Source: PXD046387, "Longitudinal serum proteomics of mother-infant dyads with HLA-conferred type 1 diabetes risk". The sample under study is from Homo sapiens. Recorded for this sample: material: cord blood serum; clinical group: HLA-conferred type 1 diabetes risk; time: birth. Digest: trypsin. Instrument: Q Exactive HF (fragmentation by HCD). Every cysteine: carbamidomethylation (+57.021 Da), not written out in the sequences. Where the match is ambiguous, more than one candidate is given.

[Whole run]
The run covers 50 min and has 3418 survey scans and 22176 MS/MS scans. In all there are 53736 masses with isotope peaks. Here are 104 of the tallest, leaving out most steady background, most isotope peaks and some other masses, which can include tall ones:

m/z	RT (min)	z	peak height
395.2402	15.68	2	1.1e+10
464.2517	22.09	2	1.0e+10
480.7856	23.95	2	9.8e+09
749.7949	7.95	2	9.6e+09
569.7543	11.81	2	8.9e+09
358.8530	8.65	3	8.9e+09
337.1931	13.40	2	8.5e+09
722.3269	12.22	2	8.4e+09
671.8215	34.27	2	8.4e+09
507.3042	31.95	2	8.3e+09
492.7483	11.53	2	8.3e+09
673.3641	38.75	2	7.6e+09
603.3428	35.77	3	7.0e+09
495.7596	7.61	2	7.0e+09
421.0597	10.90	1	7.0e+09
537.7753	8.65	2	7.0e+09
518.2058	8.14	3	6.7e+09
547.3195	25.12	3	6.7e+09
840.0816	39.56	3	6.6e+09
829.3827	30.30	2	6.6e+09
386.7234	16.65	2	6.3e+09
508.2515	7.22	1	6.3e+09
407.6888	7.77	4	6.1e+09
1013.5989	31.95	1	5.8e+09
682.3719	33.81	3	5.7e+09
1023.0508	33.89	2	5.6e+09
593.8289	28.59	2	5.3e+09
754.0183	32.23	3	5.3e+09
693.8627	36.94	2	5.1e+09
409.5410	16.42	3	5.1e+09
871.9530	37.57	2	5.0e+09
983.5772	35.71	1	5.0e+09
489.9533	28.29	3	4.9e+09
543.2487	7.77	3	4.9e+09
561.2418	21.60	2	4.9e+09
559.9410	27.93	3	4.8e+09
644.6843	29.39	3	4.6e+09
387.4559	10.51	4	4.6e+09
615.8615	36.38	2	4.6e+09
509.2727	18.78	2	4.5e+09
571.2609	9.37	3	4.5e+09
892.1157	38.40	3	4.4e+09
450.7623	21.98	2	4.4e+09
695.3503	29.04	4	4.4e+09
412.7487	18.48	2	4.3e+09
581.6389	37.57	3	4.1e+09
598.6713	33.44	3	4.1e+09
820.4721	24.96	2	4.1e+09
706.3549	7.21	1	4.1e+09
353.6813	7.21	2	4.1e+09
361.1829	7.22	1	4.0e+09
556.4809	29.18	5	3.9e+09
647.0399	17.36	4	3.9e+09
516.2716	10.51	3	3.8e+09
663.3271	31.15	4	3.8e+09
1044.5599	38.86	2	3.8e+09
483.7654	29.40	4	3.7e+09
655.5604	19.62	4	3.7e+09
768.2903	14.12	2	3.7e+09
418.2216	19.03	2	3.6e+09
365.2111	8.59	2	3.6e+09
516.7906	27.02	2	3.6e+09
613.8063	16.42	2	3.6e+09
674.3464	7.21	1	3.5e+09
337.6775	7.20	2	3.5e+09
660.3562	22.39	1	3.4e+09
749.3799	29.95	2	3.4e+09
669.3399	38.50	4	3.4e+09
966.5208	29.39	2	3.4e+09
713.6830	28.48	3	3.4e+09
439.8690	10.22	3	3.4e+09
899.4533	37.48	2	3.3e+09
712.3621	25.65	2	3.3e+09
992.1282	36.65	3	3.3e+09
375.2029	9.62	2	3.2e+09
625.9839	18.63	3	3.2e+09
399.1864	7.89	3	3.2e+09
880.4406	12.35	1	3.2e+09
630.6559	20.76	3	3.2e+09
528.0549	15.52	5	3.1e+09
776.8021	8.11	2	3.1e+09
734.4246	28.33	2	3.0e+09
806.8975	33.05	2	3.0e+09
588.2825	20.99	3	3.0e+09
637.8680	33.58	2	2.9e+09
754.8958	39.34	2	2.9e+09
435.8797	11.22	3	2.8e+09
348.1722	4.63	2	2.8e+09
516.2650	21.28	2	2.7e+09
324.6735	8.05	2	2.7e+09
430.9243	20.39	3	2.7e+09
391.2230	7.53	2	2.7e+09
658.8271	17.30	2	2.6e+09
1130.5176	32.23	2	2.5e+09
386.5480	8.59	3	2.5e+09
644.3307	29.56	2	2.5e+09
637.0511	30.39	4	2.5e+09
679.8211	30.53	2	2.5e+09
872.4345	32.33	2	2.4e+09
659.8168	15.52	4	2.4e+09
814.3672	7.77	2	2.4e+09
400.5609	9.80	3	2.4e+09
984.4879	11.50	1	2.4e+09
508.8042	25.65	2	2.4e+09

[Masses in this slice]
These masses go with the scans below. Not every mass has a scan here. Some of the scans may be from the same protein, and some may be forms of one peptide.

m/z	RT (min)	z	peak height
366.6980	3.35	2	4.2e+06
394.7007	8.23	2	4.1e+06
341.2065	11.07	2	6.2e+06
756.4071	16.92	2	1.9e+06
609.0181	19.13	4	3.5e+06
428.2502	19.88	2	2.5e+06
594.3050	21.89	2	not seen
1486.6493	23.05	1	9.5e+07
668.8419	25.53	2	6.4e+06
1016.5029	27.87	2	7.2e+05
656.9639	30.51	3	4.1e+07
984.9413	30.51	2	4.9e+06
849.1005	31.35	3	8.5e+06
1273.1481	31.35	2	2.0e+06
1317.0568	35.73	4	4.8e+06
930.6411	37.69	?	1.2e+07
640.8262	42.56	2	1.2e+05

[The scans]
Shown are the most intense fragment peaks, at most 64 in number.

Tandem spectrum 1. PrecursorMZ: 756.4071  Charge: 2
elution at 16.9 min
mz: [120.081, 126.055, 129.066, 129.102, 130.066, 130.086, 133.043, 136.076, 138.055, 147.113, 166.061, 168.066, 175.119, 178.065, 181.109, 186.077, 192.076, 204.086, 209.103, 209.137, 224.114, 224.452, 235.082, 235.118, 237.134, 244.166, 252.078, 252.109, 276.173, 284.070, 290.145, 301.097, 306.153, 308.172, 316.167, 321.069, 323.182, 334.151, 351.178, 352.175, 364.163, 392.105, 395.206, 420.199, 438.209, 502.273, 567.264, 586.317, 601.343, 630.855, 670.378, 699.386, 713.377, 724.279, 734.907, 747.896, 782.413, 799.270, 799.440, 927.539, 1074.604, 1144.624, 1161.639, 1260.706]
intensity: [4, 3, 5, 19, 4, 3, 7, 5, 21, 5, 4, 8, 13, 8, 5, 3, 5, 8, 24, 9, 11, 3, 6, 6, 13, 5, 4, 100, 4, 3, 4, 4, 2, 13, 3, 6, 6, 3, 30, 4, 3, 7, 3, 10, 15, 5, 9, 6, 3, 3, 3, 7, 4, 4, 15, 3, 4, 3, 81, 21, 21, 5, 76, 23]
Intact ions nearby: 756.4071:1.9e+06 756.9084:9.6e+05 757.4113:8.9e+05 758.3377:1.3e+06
Marked peaks: 175.12 (y1) | 502.27 (y4) | 601.34 (y5) | 799.44 (y7) | 927.54 (y8) | 1074.60 (y9) | 1161.64 (y10) | 1260.71 (y11) | 630.86 (y11(2+)) | 699.39 (y12(2+)) | 252.11 (b2) | 351.18 (b3) | 438.21 (b4) | 713.38 (b6) | 782.41 (y7-NH3) | 420.20 (b4-H2O) | 567.26 (b5-H2O) | 224.11 (a2) | 323.18 (a3) | 747.90 (p-NH3(2+)) | 237.13 (int(HV)) | 276.17 (int(FK)) | 120.08 (immonium F)
Top hit: [+43.0058]-AHVSFKPTVAQQR (85%)

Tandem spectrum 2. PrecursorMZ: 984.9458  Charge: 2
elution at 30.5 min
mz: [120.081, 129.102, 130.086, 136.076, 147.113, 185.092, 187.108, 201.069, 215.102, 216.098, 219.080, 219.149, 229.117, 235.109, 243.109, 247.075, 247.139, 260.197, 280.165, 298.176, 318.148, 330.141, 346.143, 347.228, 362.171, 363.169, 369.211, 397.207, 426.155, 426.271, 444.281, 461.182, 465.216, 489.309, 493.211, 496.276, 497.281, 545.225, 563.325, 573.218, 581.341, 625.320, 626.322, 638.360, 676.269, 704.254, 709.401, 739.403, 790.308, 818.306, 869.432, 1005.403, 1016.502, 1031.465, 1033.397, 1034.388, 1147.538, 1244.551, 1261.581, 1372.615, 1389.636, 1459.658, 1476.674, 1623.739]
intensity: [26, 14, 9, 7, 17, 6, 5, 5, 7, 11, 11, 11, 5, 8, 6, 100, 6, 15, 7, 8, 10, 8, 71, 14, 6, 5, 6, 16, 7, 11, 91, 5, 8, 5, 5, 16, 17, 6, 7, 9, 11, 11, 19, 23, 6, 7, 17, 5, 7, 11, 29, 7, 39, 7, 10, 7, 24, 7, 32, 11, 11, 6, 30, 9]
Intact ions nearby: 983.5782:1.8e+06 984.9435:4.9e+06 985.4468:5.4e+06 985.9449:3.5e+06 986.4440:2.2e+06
Marked peaks: 147.11 (y1) | 260.20 (y2) | 347.23 (y3) | 444.28 (y4) | 581.34 (y5) | 638.36 (y6) | 709.40 (y7) | 869.43 (y8) | 1016.50 (y9) | 1147.54 (y10) | 1261.58 (y11) | 1389.64 (y12) | 1476.67 (y13) | 1623.74 (y14) | 247.08 (b2) | 346.14 (b3) | 493.21 (b4) | 129.10 (y1-H2O) | 130.09 (y1-NH3) | 426.27 (y4-H2O) | 563.33 (y5-H2O) | 1244.55 (y11-NH3) | 1372.62 (y12-NH3) | 1459.66 (y13-NH3) | 219.08 (a2) | 318.15 (a3) | 465.22 (a4) | 185.09 (int(PS)) | 187.11 (int(DV-CO)) | 215.10 (int(DV)) | 216.10 (int(SQ)) | 235.11 (int(FS)) | 243.11 (int(QN)) | 280.17 (int(PSL-H2O)) | 298.18 (int(PSL)) | 330.14 (int(SQN)) | 362.17 (int(DVF)) | 363.17 (int(FSQ)) | 426.16 (int(CAGH)) | 461.18 (int(SQNM)) | 120.08 (immonium F)
Top hit: MDVFSQNMFCAGHPSLK (99%)

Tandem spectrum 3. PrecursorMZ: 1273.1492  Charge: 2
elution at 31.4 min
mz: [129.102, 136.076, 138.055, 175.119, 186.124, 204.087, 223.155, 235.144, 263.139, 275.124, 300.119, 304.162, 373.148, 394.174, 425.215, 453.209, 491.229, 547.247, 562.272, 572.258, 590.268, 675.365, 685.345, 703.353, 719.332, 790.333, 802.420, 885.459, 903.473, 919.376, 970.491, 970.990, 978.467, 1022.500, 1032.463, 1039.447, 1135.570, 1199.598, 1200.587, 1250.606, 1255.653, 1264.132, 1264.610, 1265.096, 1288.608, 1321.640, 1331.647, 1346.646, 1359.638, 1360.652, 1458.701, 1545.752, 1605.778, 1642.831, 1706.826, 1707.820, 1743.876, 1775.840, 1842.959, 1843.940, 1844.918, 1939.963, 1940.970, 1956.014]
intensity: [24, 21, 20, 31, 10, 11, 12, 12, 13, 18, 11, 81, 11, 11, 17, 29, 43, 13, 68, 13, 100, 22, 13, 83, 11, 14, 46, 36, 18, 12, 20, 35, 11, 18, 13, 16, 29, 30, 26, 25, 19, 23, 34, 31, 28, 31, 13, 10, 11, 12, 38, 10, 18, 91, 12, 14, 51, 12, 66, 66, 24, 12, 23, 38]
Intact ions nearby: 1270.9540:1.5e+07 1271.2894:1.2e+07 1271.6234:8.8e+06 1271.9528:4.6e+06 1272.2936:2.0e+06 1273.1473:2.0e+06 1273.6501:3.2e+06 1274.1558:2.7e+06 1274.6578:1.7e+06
Marked peaks: 175.12 (y1) | 304.16 (y2) | 547.25 (y5) | 790.33 (y7) | 919.38 (y8) | 1032.46 (y9) | 1331.65 (y12) | 1642.83 (y15) | 1743.88 (y16) | 1842.96 (y17) | 1956.01 (y18) | 453.21 (b4) | 590.27 (b5) | 703.35 (b6) | 802.42 (b7) | 903.47 (b8) | 572.26 (b5-H2O) | 685.35 (b6-H2O) | 885.46 (b8-H2O) | 425.22 (a4) | 562.27 (a5) | 275.12 (int(HH))
Top hit: SLDHHIVTPLTSLVIENEAGDER (99%)

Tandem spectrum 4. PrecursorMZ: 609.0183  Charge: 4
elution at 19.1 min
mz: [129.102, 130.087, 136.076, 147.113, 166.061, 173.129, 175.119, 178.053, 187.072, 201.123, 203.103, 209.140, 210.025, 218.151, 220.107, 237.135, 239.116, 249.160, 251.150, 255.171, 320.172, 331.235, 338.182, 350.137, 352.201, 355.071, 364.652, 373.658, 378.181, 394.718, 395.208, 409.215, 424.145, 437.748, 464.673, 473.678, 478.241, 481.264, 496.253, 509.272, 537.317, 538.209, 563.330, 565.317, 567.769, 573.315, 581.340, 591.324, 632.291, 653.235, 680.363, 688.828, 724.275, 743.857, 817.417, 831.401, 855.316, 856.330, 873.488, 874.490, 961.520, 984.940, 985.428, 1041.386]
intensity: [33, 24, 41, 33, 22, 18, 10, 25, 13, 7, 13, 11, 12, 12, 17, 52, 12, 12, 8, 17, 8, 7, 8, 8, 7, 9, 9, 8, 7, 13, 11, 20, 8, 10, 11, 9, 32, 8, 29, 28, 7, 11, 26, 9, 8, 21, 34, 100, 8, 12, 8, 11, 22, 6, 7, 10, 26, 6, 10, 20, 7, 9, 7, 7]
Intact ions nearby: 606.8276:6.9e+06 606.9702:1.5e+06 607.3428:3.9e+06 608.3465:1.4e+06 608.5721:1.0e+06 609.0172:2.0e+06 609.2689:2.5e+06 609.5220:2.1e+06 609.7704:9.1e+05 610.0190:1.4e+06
Marked peaks: 147.11 (y1) | 237.14 (b2) | 338.18 (b3) | 395.21 (b4) | 129.10 (y1-H2O) | 130.09 (y1-NH3) | 320.17 (b3-H2O) | 209.14 (a2) | 136.08 (immonium Y)
Top hit: VHTGERPYECSECGKSFTCK as its M+1 isotope (60%)

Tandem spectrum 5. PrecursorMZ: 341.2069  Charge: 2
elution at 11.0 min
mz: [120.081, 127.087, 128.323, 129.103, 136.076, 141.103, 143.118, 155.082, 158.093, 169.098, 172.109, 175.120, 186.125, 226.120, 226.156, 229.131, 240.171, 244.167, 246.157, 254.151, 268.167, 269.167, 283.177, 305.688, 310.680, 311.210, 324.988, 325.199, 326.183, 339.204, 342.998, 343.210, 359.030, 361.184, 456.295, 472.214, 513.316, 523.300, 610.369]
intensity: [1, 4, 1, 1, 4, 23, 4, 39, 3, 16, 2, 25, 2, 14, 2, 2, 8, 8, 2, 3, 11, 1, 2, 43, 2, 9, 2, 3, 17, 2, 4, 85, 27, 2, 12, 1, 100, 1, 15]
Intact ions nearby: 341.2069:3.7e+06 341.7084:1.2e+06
Marked peaks: 175.12 (y1) | 246.16 (y2) | 343.21 (y3) | 456.30 (y4) | 610.37 (y6) | 305.69 (y6(2+)) | 155.08 (b2) | 226.12 (b3) | 339.20 (b4) | 158.09 (y1-NH3) | 229.13 (y2-NH3) | 325.20 (y3-H2O) | 326.18 (y3-NH3) | 127.09 (a2) | 311.21 (a4) | 141.10 (int(PA-CO)) | 169.10 (int(PA)) | 268.17 (int(T[-18.0106]AL))
Top hit: AT[-18.0106]ALPAR (90%)

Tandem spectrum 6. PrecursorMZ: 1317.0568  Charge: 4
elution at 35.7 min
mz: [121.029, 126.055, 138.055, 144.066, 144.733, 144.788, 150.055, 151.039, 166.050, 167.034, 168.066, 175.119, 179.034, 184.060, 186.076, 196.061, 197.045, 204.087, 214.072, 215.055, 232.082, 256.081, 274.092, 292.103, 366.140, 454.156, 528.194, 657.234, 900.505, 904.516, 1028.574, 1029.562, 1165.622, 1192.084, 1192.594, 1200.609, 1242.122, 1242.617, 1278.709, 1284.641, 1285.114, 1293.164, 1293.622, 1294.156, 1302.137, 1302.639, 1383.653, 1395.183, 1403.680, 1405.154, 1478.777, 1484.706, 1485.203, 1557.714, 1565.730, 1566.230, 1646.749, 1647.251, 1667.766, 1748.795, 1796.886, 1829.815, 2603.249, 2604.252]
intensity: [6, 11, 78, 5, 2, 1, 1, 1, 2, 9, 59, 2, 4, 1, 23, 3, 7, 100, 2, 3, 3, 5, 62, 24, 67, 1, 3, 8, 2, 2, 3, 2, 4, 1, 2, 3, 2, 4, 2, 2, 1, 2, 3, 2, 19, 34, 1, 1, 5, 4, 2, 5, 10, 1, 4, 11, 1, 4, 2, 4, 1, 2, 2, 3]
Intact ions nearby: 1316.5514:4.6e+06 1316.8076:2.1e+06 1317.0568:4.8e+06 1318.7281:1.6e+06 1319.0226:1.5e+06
Marked peaks: 175.12 (y1) | 900.51 (y7) | 1028.57 (y8) | 1165.62 (y9) | 1278.71 (y10) | 1478.78 (y12) | 138.06 (oxonium HexNAc fragment) | 144.07 (oxonium HexNAc fragment) | 168.07 (oxonium HexNAc-2H2O) | 186.08 (oxonium HexNAc-H2O) | 204.09 (oxonium HexNAc) | 366.14 (oxonium HexHexNAc) | 528.19 (oxonium Hex2HexNAc) | 1200.61 (Y0(2+)) | 1302.14 (Y1(2+)) | 1403.68 (Y2(2+)) | 1484.71 (Y3(2+)) | 1565.73 (Y4(2+)) | 1646.75 (Y5(2+)) | 2603.25 (Y1) | 1302.64 (Y1(2+) 13C) | 1485.20 (Y3(2+) 13C) | 1566.23 (Y4(2+) 13C) | 1647.25 (Y5(2+) 13C) | 2604.25 (Y1 13C)
Top hit: FNLTETSEAEIHQSFQHLLR, glycosylated (about 2864 Da of glycan, composition uncertain), taking the precursor as the M+1 isotope peak (90%)

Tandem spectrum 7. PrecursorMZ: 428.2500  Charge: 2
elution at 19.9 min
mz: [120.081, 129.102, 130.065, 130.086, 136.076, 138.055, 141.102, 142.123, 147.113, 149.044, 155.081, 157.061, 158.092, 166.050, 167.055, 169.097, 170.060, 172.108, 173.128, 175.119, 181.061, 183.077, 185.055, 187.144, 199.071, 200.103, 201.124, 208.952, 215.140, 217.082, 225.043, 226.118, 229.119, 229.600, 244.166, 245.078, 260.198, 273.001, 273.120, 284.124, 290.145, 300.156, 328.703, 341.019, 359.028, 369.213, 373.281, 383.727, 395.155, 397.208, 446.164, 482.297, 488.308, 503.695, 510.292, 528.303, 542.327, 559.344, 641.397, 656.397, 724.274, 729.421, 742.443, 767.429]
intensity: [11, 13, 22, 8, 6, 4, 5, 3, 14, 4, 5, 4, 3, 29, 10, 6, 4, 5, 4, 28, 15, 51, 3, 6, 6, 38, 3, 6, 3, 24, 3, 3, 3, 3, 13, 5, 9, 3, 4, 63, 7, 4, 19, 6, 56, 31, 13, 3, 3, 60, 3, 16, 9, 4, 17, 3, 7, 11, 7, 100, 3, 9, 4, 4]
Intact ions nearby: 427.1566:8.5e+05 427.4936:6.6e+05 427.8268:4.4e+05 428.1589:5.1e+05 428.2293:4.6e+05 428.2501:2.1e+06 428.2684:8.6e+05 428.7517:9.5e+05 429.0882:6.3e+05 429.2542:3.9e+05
Marked peaks: 147.11 (y1) | 260.20 (y2) | 373.28 (y3) | 488.31 (y4) | 559.34 (y5) | 656.40 (y6) | 328.70 (y6(2+)) | 200.10 (b2) | 129.10 (y1-H2O) | 130.09 (y1-NH3) | 767.43 (y7-NH3) | 383.73 (y7-H2O(2+)) | 183.08 (b2-NH3) | 172.11 (a2) | 284.12 (int(PAD)) | 300.16 (int(ADL)) | 397.21 (int(PADL)) | 510.29 (int(PADLL))
Top hit: AQPADLLK (99%)

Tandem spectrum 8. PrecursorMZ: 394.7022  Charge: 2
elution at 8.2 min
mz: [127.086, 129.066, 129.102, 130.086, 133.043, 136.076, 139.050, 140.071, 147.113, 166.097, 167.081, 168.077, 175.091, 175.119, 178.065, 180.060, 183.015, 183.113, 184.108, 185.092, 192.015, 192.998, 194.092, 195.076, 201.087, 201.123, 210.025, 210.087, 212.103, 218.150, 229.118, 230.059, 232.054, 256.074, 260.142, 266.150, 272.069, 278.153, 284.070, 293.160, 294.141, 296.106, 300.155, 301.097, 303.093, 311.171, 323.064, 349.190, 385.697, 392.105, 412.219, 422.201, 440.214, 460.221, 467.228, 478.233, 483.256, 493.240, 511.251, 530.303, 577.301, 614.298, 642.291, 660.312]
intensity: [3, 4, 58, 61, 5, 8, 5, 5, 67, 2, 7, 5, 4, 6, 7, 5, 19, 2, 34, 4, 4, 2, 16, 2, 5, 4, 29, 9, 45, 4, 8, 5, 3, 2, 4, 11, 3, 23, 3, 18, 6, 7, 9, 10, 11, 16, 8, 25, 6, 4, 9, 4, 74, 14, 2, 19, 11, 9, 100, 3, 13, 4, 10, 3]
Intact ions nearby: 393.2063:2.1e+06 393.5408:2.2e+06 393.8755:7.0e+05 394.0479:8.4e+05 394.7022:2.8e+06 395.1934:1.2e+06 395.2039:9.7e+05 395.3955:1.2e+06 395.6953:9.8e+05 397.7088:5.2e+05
Marked peaks: 147.11 (y1) | 278.15 (y2) | 349.19 (y3) | 478.23 (y4) | 577.30 (y5) | 212.10 (b2) | 311.17 (b3) | 440.21 (b4) | 511.25 (b5) | 642.29 (b6) | 129.10 (y1-H2O) | 130.09 (y1-NH3) | 260.14 (y2-H2O) | 460.22 (y4-H2O) | 194.09 (b2-H2O) | 195.08 (b2-NH3) | 293.16 (b3-H2O) | 294.14 (b3-NH3) | 422.20 (b4-H2O) | 493.24 (b5-H2O) | 184.11 (a2) | 412.22 (a4) | 483.26 (a5) | 614.30 (a6) | 385.70 (p-H2O(2+)) | 183.11 (int(T[-18.0106]V)) | 201.09 (int(EA)) | 201.12 (int(VE-CO)) | 229.12 (int(VE)) | 300.16 (int(VEA))
Top hit: QT[-18.0106]VEAMK (90%)

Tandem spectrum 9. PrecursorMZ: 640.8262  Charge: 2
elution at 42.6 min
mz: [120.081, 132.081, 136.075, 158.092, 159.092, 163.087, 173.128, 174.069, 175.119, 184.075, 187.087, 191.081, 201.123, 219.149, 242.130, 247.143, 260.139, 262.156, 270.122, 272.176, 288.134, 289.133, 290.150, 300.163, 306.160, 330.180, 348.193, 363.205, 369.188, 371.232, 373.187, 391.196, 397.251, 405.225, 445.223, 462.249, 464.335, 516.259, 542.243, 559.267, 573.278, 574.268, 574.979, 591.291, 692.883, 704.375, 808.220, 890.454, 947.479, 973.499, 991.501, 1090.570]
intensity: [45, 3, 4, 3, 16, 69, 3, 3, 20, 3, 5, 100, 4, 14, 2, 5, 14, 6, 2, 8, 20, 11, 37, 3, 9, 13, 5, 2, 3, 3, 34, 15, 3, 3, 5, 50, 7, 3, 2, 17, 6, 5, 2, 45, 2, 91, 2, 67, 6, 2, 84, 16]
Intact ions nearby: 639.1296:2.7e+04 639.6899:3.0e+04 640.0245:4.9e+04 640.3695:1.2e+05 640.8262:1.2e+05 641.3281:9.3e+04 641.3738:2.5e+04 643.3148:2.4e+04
Marked peaks: 175.12 (y1) | 306.16 (y2) | 405.23 (y3) | 462.25 (y4) | 591.29 (y5) | 704.38 (y6) | 890.45 (y7) | 991.50 (y8) | 1090.57 (y9) | 191.08 (b1) | 290.15 (b2) | 391.20 (b3) | 158.09 (y1-NH3) | 289.13 (y2-NH3) | 445.22 (y4-NH3) | 573.28 (y5-H2O) | 574.27 (y5-NH3) | 973.50 (y8-H2O) | 373.19 (b3-H2O) | 559.27 (b4-H2O) | 163.09 (a1) | 262.16 (a2) | 363.21 (a3) | 173.13 (int(VT-CO)) | 201.12 (int(VT)) | 260.14 (int(TW-CO)) | 270.12 (int(TW-H2O)) | 288.13 (int(TW)) | 120.08 (immonium F) | 159.09 (immonium W)
Top hit: [+43.0058]-FVTWIEGVMR (90%)

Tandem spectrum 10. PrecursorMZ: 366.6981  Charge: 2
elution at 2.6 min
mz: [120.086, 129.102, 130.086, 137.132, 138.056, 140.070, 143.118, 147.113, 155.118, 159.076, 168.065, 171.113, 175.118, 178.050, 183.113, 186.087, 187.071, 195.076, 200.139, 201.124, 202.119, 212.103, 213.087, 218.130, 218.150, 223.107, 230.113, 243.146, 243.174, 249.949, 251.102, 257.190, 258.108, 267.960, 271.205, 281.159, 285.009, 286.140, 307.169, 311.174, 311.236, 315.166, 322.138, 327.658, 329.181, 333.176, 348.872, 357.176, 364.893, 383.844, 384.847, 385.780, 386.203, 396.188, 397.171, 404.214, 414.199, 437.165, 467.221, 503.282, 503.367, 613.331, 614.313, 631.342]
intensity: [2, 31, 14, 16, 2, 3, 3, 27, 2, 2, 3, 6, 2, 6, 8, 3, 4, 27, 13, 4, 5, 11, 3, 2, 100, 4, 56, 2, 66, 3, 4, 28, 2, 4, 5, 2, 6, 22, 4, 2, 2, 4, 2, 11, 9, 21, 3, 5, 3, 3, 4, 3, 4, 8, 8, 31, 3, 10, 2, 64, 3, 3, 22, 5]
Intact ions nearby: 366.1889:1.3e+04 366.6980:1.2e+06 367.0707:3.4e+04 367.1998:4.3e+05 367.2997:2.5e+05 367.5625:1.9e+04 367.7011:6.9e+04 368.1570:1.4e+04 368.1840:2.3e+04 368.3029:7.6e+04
Marked peaks: 147.11 (y1) | 218.15 (y2) | 333.18 (y3) | 404.21 (y4) | 503.28 (y5) | 631.34 (y6) | 230.11 (b2) | 329.18 (b3) | 129.10 (y1-H2O) | 130.09 (y1-NH3) | 200.14 (y2-H2O) | 201.12 (y2-NH3) | 315.17 (y3-H2O) | 386.20 (y4-H2O) | 613.33 (y6-H2O) | 614.31 (y6-NH3) | 307.17 (y6-H2O(2+)) | 212.10 (b2-H2O) | 213.09 (b2-NH3) | 311.17 (b3-H2O) | 202.12 (a2) | 143.12 (int(VA-CO)) | 159.08 (int(AD-CO)) | 171.11 (int(VA)) | 187.07 (int(AD)) | 258.11 (int(ADA)) | 286.14 (int(VAD)) | 357.18 (int(VADA)) | 414.20 (int(QVAD))
Top hit: TQVADAK (99%)

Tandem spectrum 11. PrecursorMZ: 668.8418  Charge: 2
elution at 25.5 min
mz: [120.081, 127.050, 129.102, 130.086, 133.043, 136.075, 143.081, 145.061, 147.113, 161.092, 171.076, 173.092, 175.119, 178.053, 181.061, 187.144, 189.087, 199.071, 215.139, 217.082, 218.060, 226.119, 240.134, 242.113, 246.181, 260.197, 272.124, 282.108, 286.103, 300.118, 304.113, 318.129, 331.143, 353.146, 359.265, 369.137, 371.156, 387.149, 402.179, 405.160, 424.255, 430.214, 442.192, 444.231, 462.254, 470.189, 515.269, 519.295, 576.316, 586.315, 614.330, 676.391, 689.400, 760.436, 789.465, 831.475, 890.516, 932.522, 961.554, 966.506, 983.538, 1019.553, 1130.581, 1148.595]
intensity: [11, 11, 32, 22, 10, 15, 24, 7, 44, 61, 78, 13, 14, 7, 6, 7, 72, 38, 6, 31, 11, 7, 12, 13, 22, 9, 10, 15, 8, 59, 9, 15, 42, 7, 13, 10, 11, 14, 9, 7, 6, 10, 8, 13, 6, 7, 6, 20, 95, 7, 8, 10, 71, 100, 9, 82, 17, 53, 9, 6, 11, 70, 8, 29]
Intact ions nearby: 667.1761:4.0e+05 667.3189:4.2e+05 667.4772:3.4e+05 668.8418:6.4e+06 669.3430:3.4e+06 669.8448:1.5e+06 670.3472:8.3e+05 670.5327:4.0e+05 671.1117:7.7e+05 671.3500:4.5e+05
Marked peaks: 147.11 (y1) | 246.18 (y2) | 359.27 (y3) | 519.30 (y4) | 576.32 (y5) | 689.40 (y6) | 760.44 (y7) | 831.48 (y8) | 932.52 (y9) | 1019.55 (y10) | 1148.60 (y11) | 189.09 (b2) | 318.13 (b3) | 405.16 (b4) | 129.10 (y1-H2O) | 130.09 (y1-NH3) | 1130.58 (y11-H2O) | 171.08 (b2-H2O) | 300.12 (b3-H2O) | 387.15 (b4-H2O) | 161.09 (a2) | 143.08 (int(AA)) | 173.09 (int(TA)) | 199.07 (int(SE-H2O)) | 217.08 (int(SE)) | 218.06 (int(GC)) | 286.10 (int(SES-H2O)) | 304.11 (int(SES)) | 331.14 (int(LGC)) | 402.18 (int(ALGC)) | 430.21 (int(GCLV)) | 133.04 (immonium C(cam))
Top hit: TSESTAALGCLVK (99%)

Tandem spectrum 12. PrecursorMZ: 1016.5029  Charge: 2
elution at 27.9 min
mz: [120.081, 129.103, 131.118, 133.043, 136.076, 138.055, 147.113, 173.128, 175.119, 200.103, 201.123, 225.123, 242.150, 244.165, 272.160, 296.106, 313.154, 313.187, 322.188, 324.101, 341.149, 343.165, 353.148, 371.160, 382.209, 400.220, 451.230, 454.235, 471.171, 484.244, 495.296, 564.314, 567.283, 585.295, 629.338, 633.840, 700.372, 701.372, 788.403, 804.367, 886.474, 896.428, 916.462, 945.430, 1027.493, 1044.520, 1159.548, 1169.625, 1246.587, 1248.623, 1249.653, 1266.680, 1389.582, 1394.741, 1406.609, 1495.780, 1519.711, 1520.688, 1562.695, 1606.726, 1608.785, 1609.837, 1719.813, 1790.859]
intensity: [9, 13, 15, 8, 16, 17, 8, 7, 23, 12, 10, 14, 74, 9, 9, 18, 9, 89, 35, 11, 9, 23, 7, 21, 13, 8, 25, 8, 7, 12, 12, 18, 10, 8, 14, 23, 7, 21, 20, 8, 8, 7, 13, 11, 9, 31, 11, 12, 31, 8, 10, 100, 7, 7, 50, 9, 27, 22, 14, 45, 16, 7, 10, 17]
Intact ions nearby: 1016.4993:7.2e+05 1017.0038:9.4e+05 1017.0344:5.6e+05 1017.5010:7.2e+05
Marked peaks: 175.12 (y1) | 322.19 (y2) | 451.23 (y3) | 564.31 (y4) | 701.37 (y5) | 788.40 (y6) | 916.46 (y7) | 1044.52 (y8) | 1159.55 (y9) | 1246.59 (y10) | 1406.61 (y11) | 1606.73 (y13) | 1719.81 (y14) | 1790.86 (y15) | 242.15 (b2) | 313.19 (b3) | 1027.49 (y8-NH3) | 1389.58 (y11-NH3) | 225.12 (b2-NH3) | 495.30 (b5-H2O) | 173.13 (int(LS-CO)) | 200.10 (int(QA)) | 201.12 (int(LS)) | 272.16 (int(ALS)) | 400.22 (int(QALS)) | 120.08 (immonium F) | 133.04 (immonium C(cam))
Top hit: IQALSLCSDQQSHLEFR (99%)

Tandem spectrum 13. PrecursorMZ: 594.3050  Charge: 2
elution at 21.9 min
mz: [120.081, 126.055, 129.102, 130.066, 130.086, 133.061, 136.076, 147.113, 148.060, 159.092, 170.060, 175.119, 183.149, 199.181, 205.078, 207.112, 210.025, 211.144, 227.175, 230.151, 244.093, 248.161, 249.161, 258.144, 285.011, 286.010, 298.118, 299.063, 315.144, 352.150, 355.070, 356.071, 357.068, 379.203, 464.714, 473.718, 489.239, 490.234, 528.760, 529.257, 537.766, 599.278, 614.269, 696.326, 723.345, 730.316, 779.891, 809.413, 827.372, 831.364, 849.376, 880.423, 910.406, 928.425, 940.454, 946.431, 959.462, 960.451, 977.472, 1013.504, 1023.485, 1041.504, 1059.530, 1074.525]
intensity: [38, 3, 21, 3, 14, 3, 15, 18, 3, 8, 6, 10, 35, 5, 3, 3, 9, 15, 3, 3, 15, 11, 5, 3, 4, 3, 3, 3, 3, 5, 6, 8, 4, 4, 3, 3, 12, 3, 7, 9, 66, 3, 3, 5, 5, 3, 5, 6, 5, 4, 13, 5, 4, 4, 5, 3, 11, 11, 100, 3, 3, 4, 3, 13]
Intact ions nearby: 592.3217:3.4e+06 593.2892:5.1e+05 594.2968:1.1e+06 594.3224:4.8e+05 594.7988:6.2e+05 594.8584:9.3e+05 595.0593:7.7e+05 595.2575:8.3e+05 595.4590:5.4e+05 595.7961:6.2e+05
Marked peaks: 147.11 (y1) | 248.16 (y2) | 379.20 (y3) | 880.42 (y7) | 977.47 (y8) | 489.24 (y8(2+)) | 1074.53 (y9) | 537.77 (y9(2+)) | 211.14 (b2) | 809.41 (b7) | 940.45 (b8) | 1041.50 (b9) | 129.10 (y1-H2O) | 130.09 (y1-NH3) | 230.15 (y2-H2O) | 490.23 (y4-H2O) | 959.46 (y8-H2O) | 960.45 (y8-NH3) | 528.76 (y9-H2O(2+)) | 529.26 (y9-NH3(2+)) | 1023.49 (b9-H2O) | 183.15 (a2) | 1013.50 (a9) | 599.28 (int(PSREE)) | 696.33 (int(PPSREE)) | 730.32 (int(PSREEM))
Top hit: LPPSREEMTK (90%)

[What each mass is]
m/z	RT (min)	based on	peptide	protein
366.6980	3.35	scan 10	TQVADAK	ITIH2
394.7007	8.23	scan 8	QT[-18.0106]VEAMK	ITIH2
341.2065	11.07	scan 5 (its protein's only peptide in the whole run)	AT[-18.0106]ALPAR	XAB2 (rests on one peptide)
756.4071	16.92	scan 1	[+43.0058]-AHVSFKPTVAQQR	ITIH2
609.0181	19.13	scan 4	VHTGERPYECSECGKSFTCK as its M+1 isotope (uncertain)	-
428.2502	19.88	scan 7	AQPADLLK	COL5A1
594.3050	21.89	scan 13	LPPSREEMTK	IGHG2 (or a close relative)
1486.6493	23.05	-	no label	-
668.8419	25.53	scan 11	TSESTAALGCLVK	IGHG2 (or a close relative)
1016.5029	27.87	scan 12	IQALSLCSDQQSHLEFR	PROS1
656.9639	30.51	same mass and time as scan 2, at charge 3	MDVFSQNMFCAGHPSLK	C1R
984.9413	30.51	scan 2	MDVFSQNMFCAGHPSLK	C1R
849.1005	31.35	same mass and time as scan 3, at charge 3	SLDHHIVTPLTSLVIENEAGDER	ITIH2
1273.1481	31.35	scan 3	SLDHHIVTPLTSLVIENEAGDER	ITIH2
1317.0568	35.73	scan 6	FNLTETSEAEIHQSFQHLLR plus an N-glycan near 2864 Da; its composition is open, taking the precursor as the M+1 isotope peak	SERPINA3
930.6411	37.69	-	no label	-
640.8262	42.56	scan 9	[+43.0058]-FVTWIEGVMR	PLG

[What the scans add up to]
- Scans 1, 3, 8 and 10: 4 peptides of Inter-alpha-trypsin inhibitor heavy chain H2 (ITIH2, P19823). These scans cover residues 247-259, 328-334, 368-374 and 616-638 of its 946 residues.
- Scans 11 and 13: 2 peptides of Immunoglobulin heavy constant gamma 2 (IGHG2, P01859). These scans cover residues 18-30 and 230-239 of its 395 residues. Each could also come from a close relative.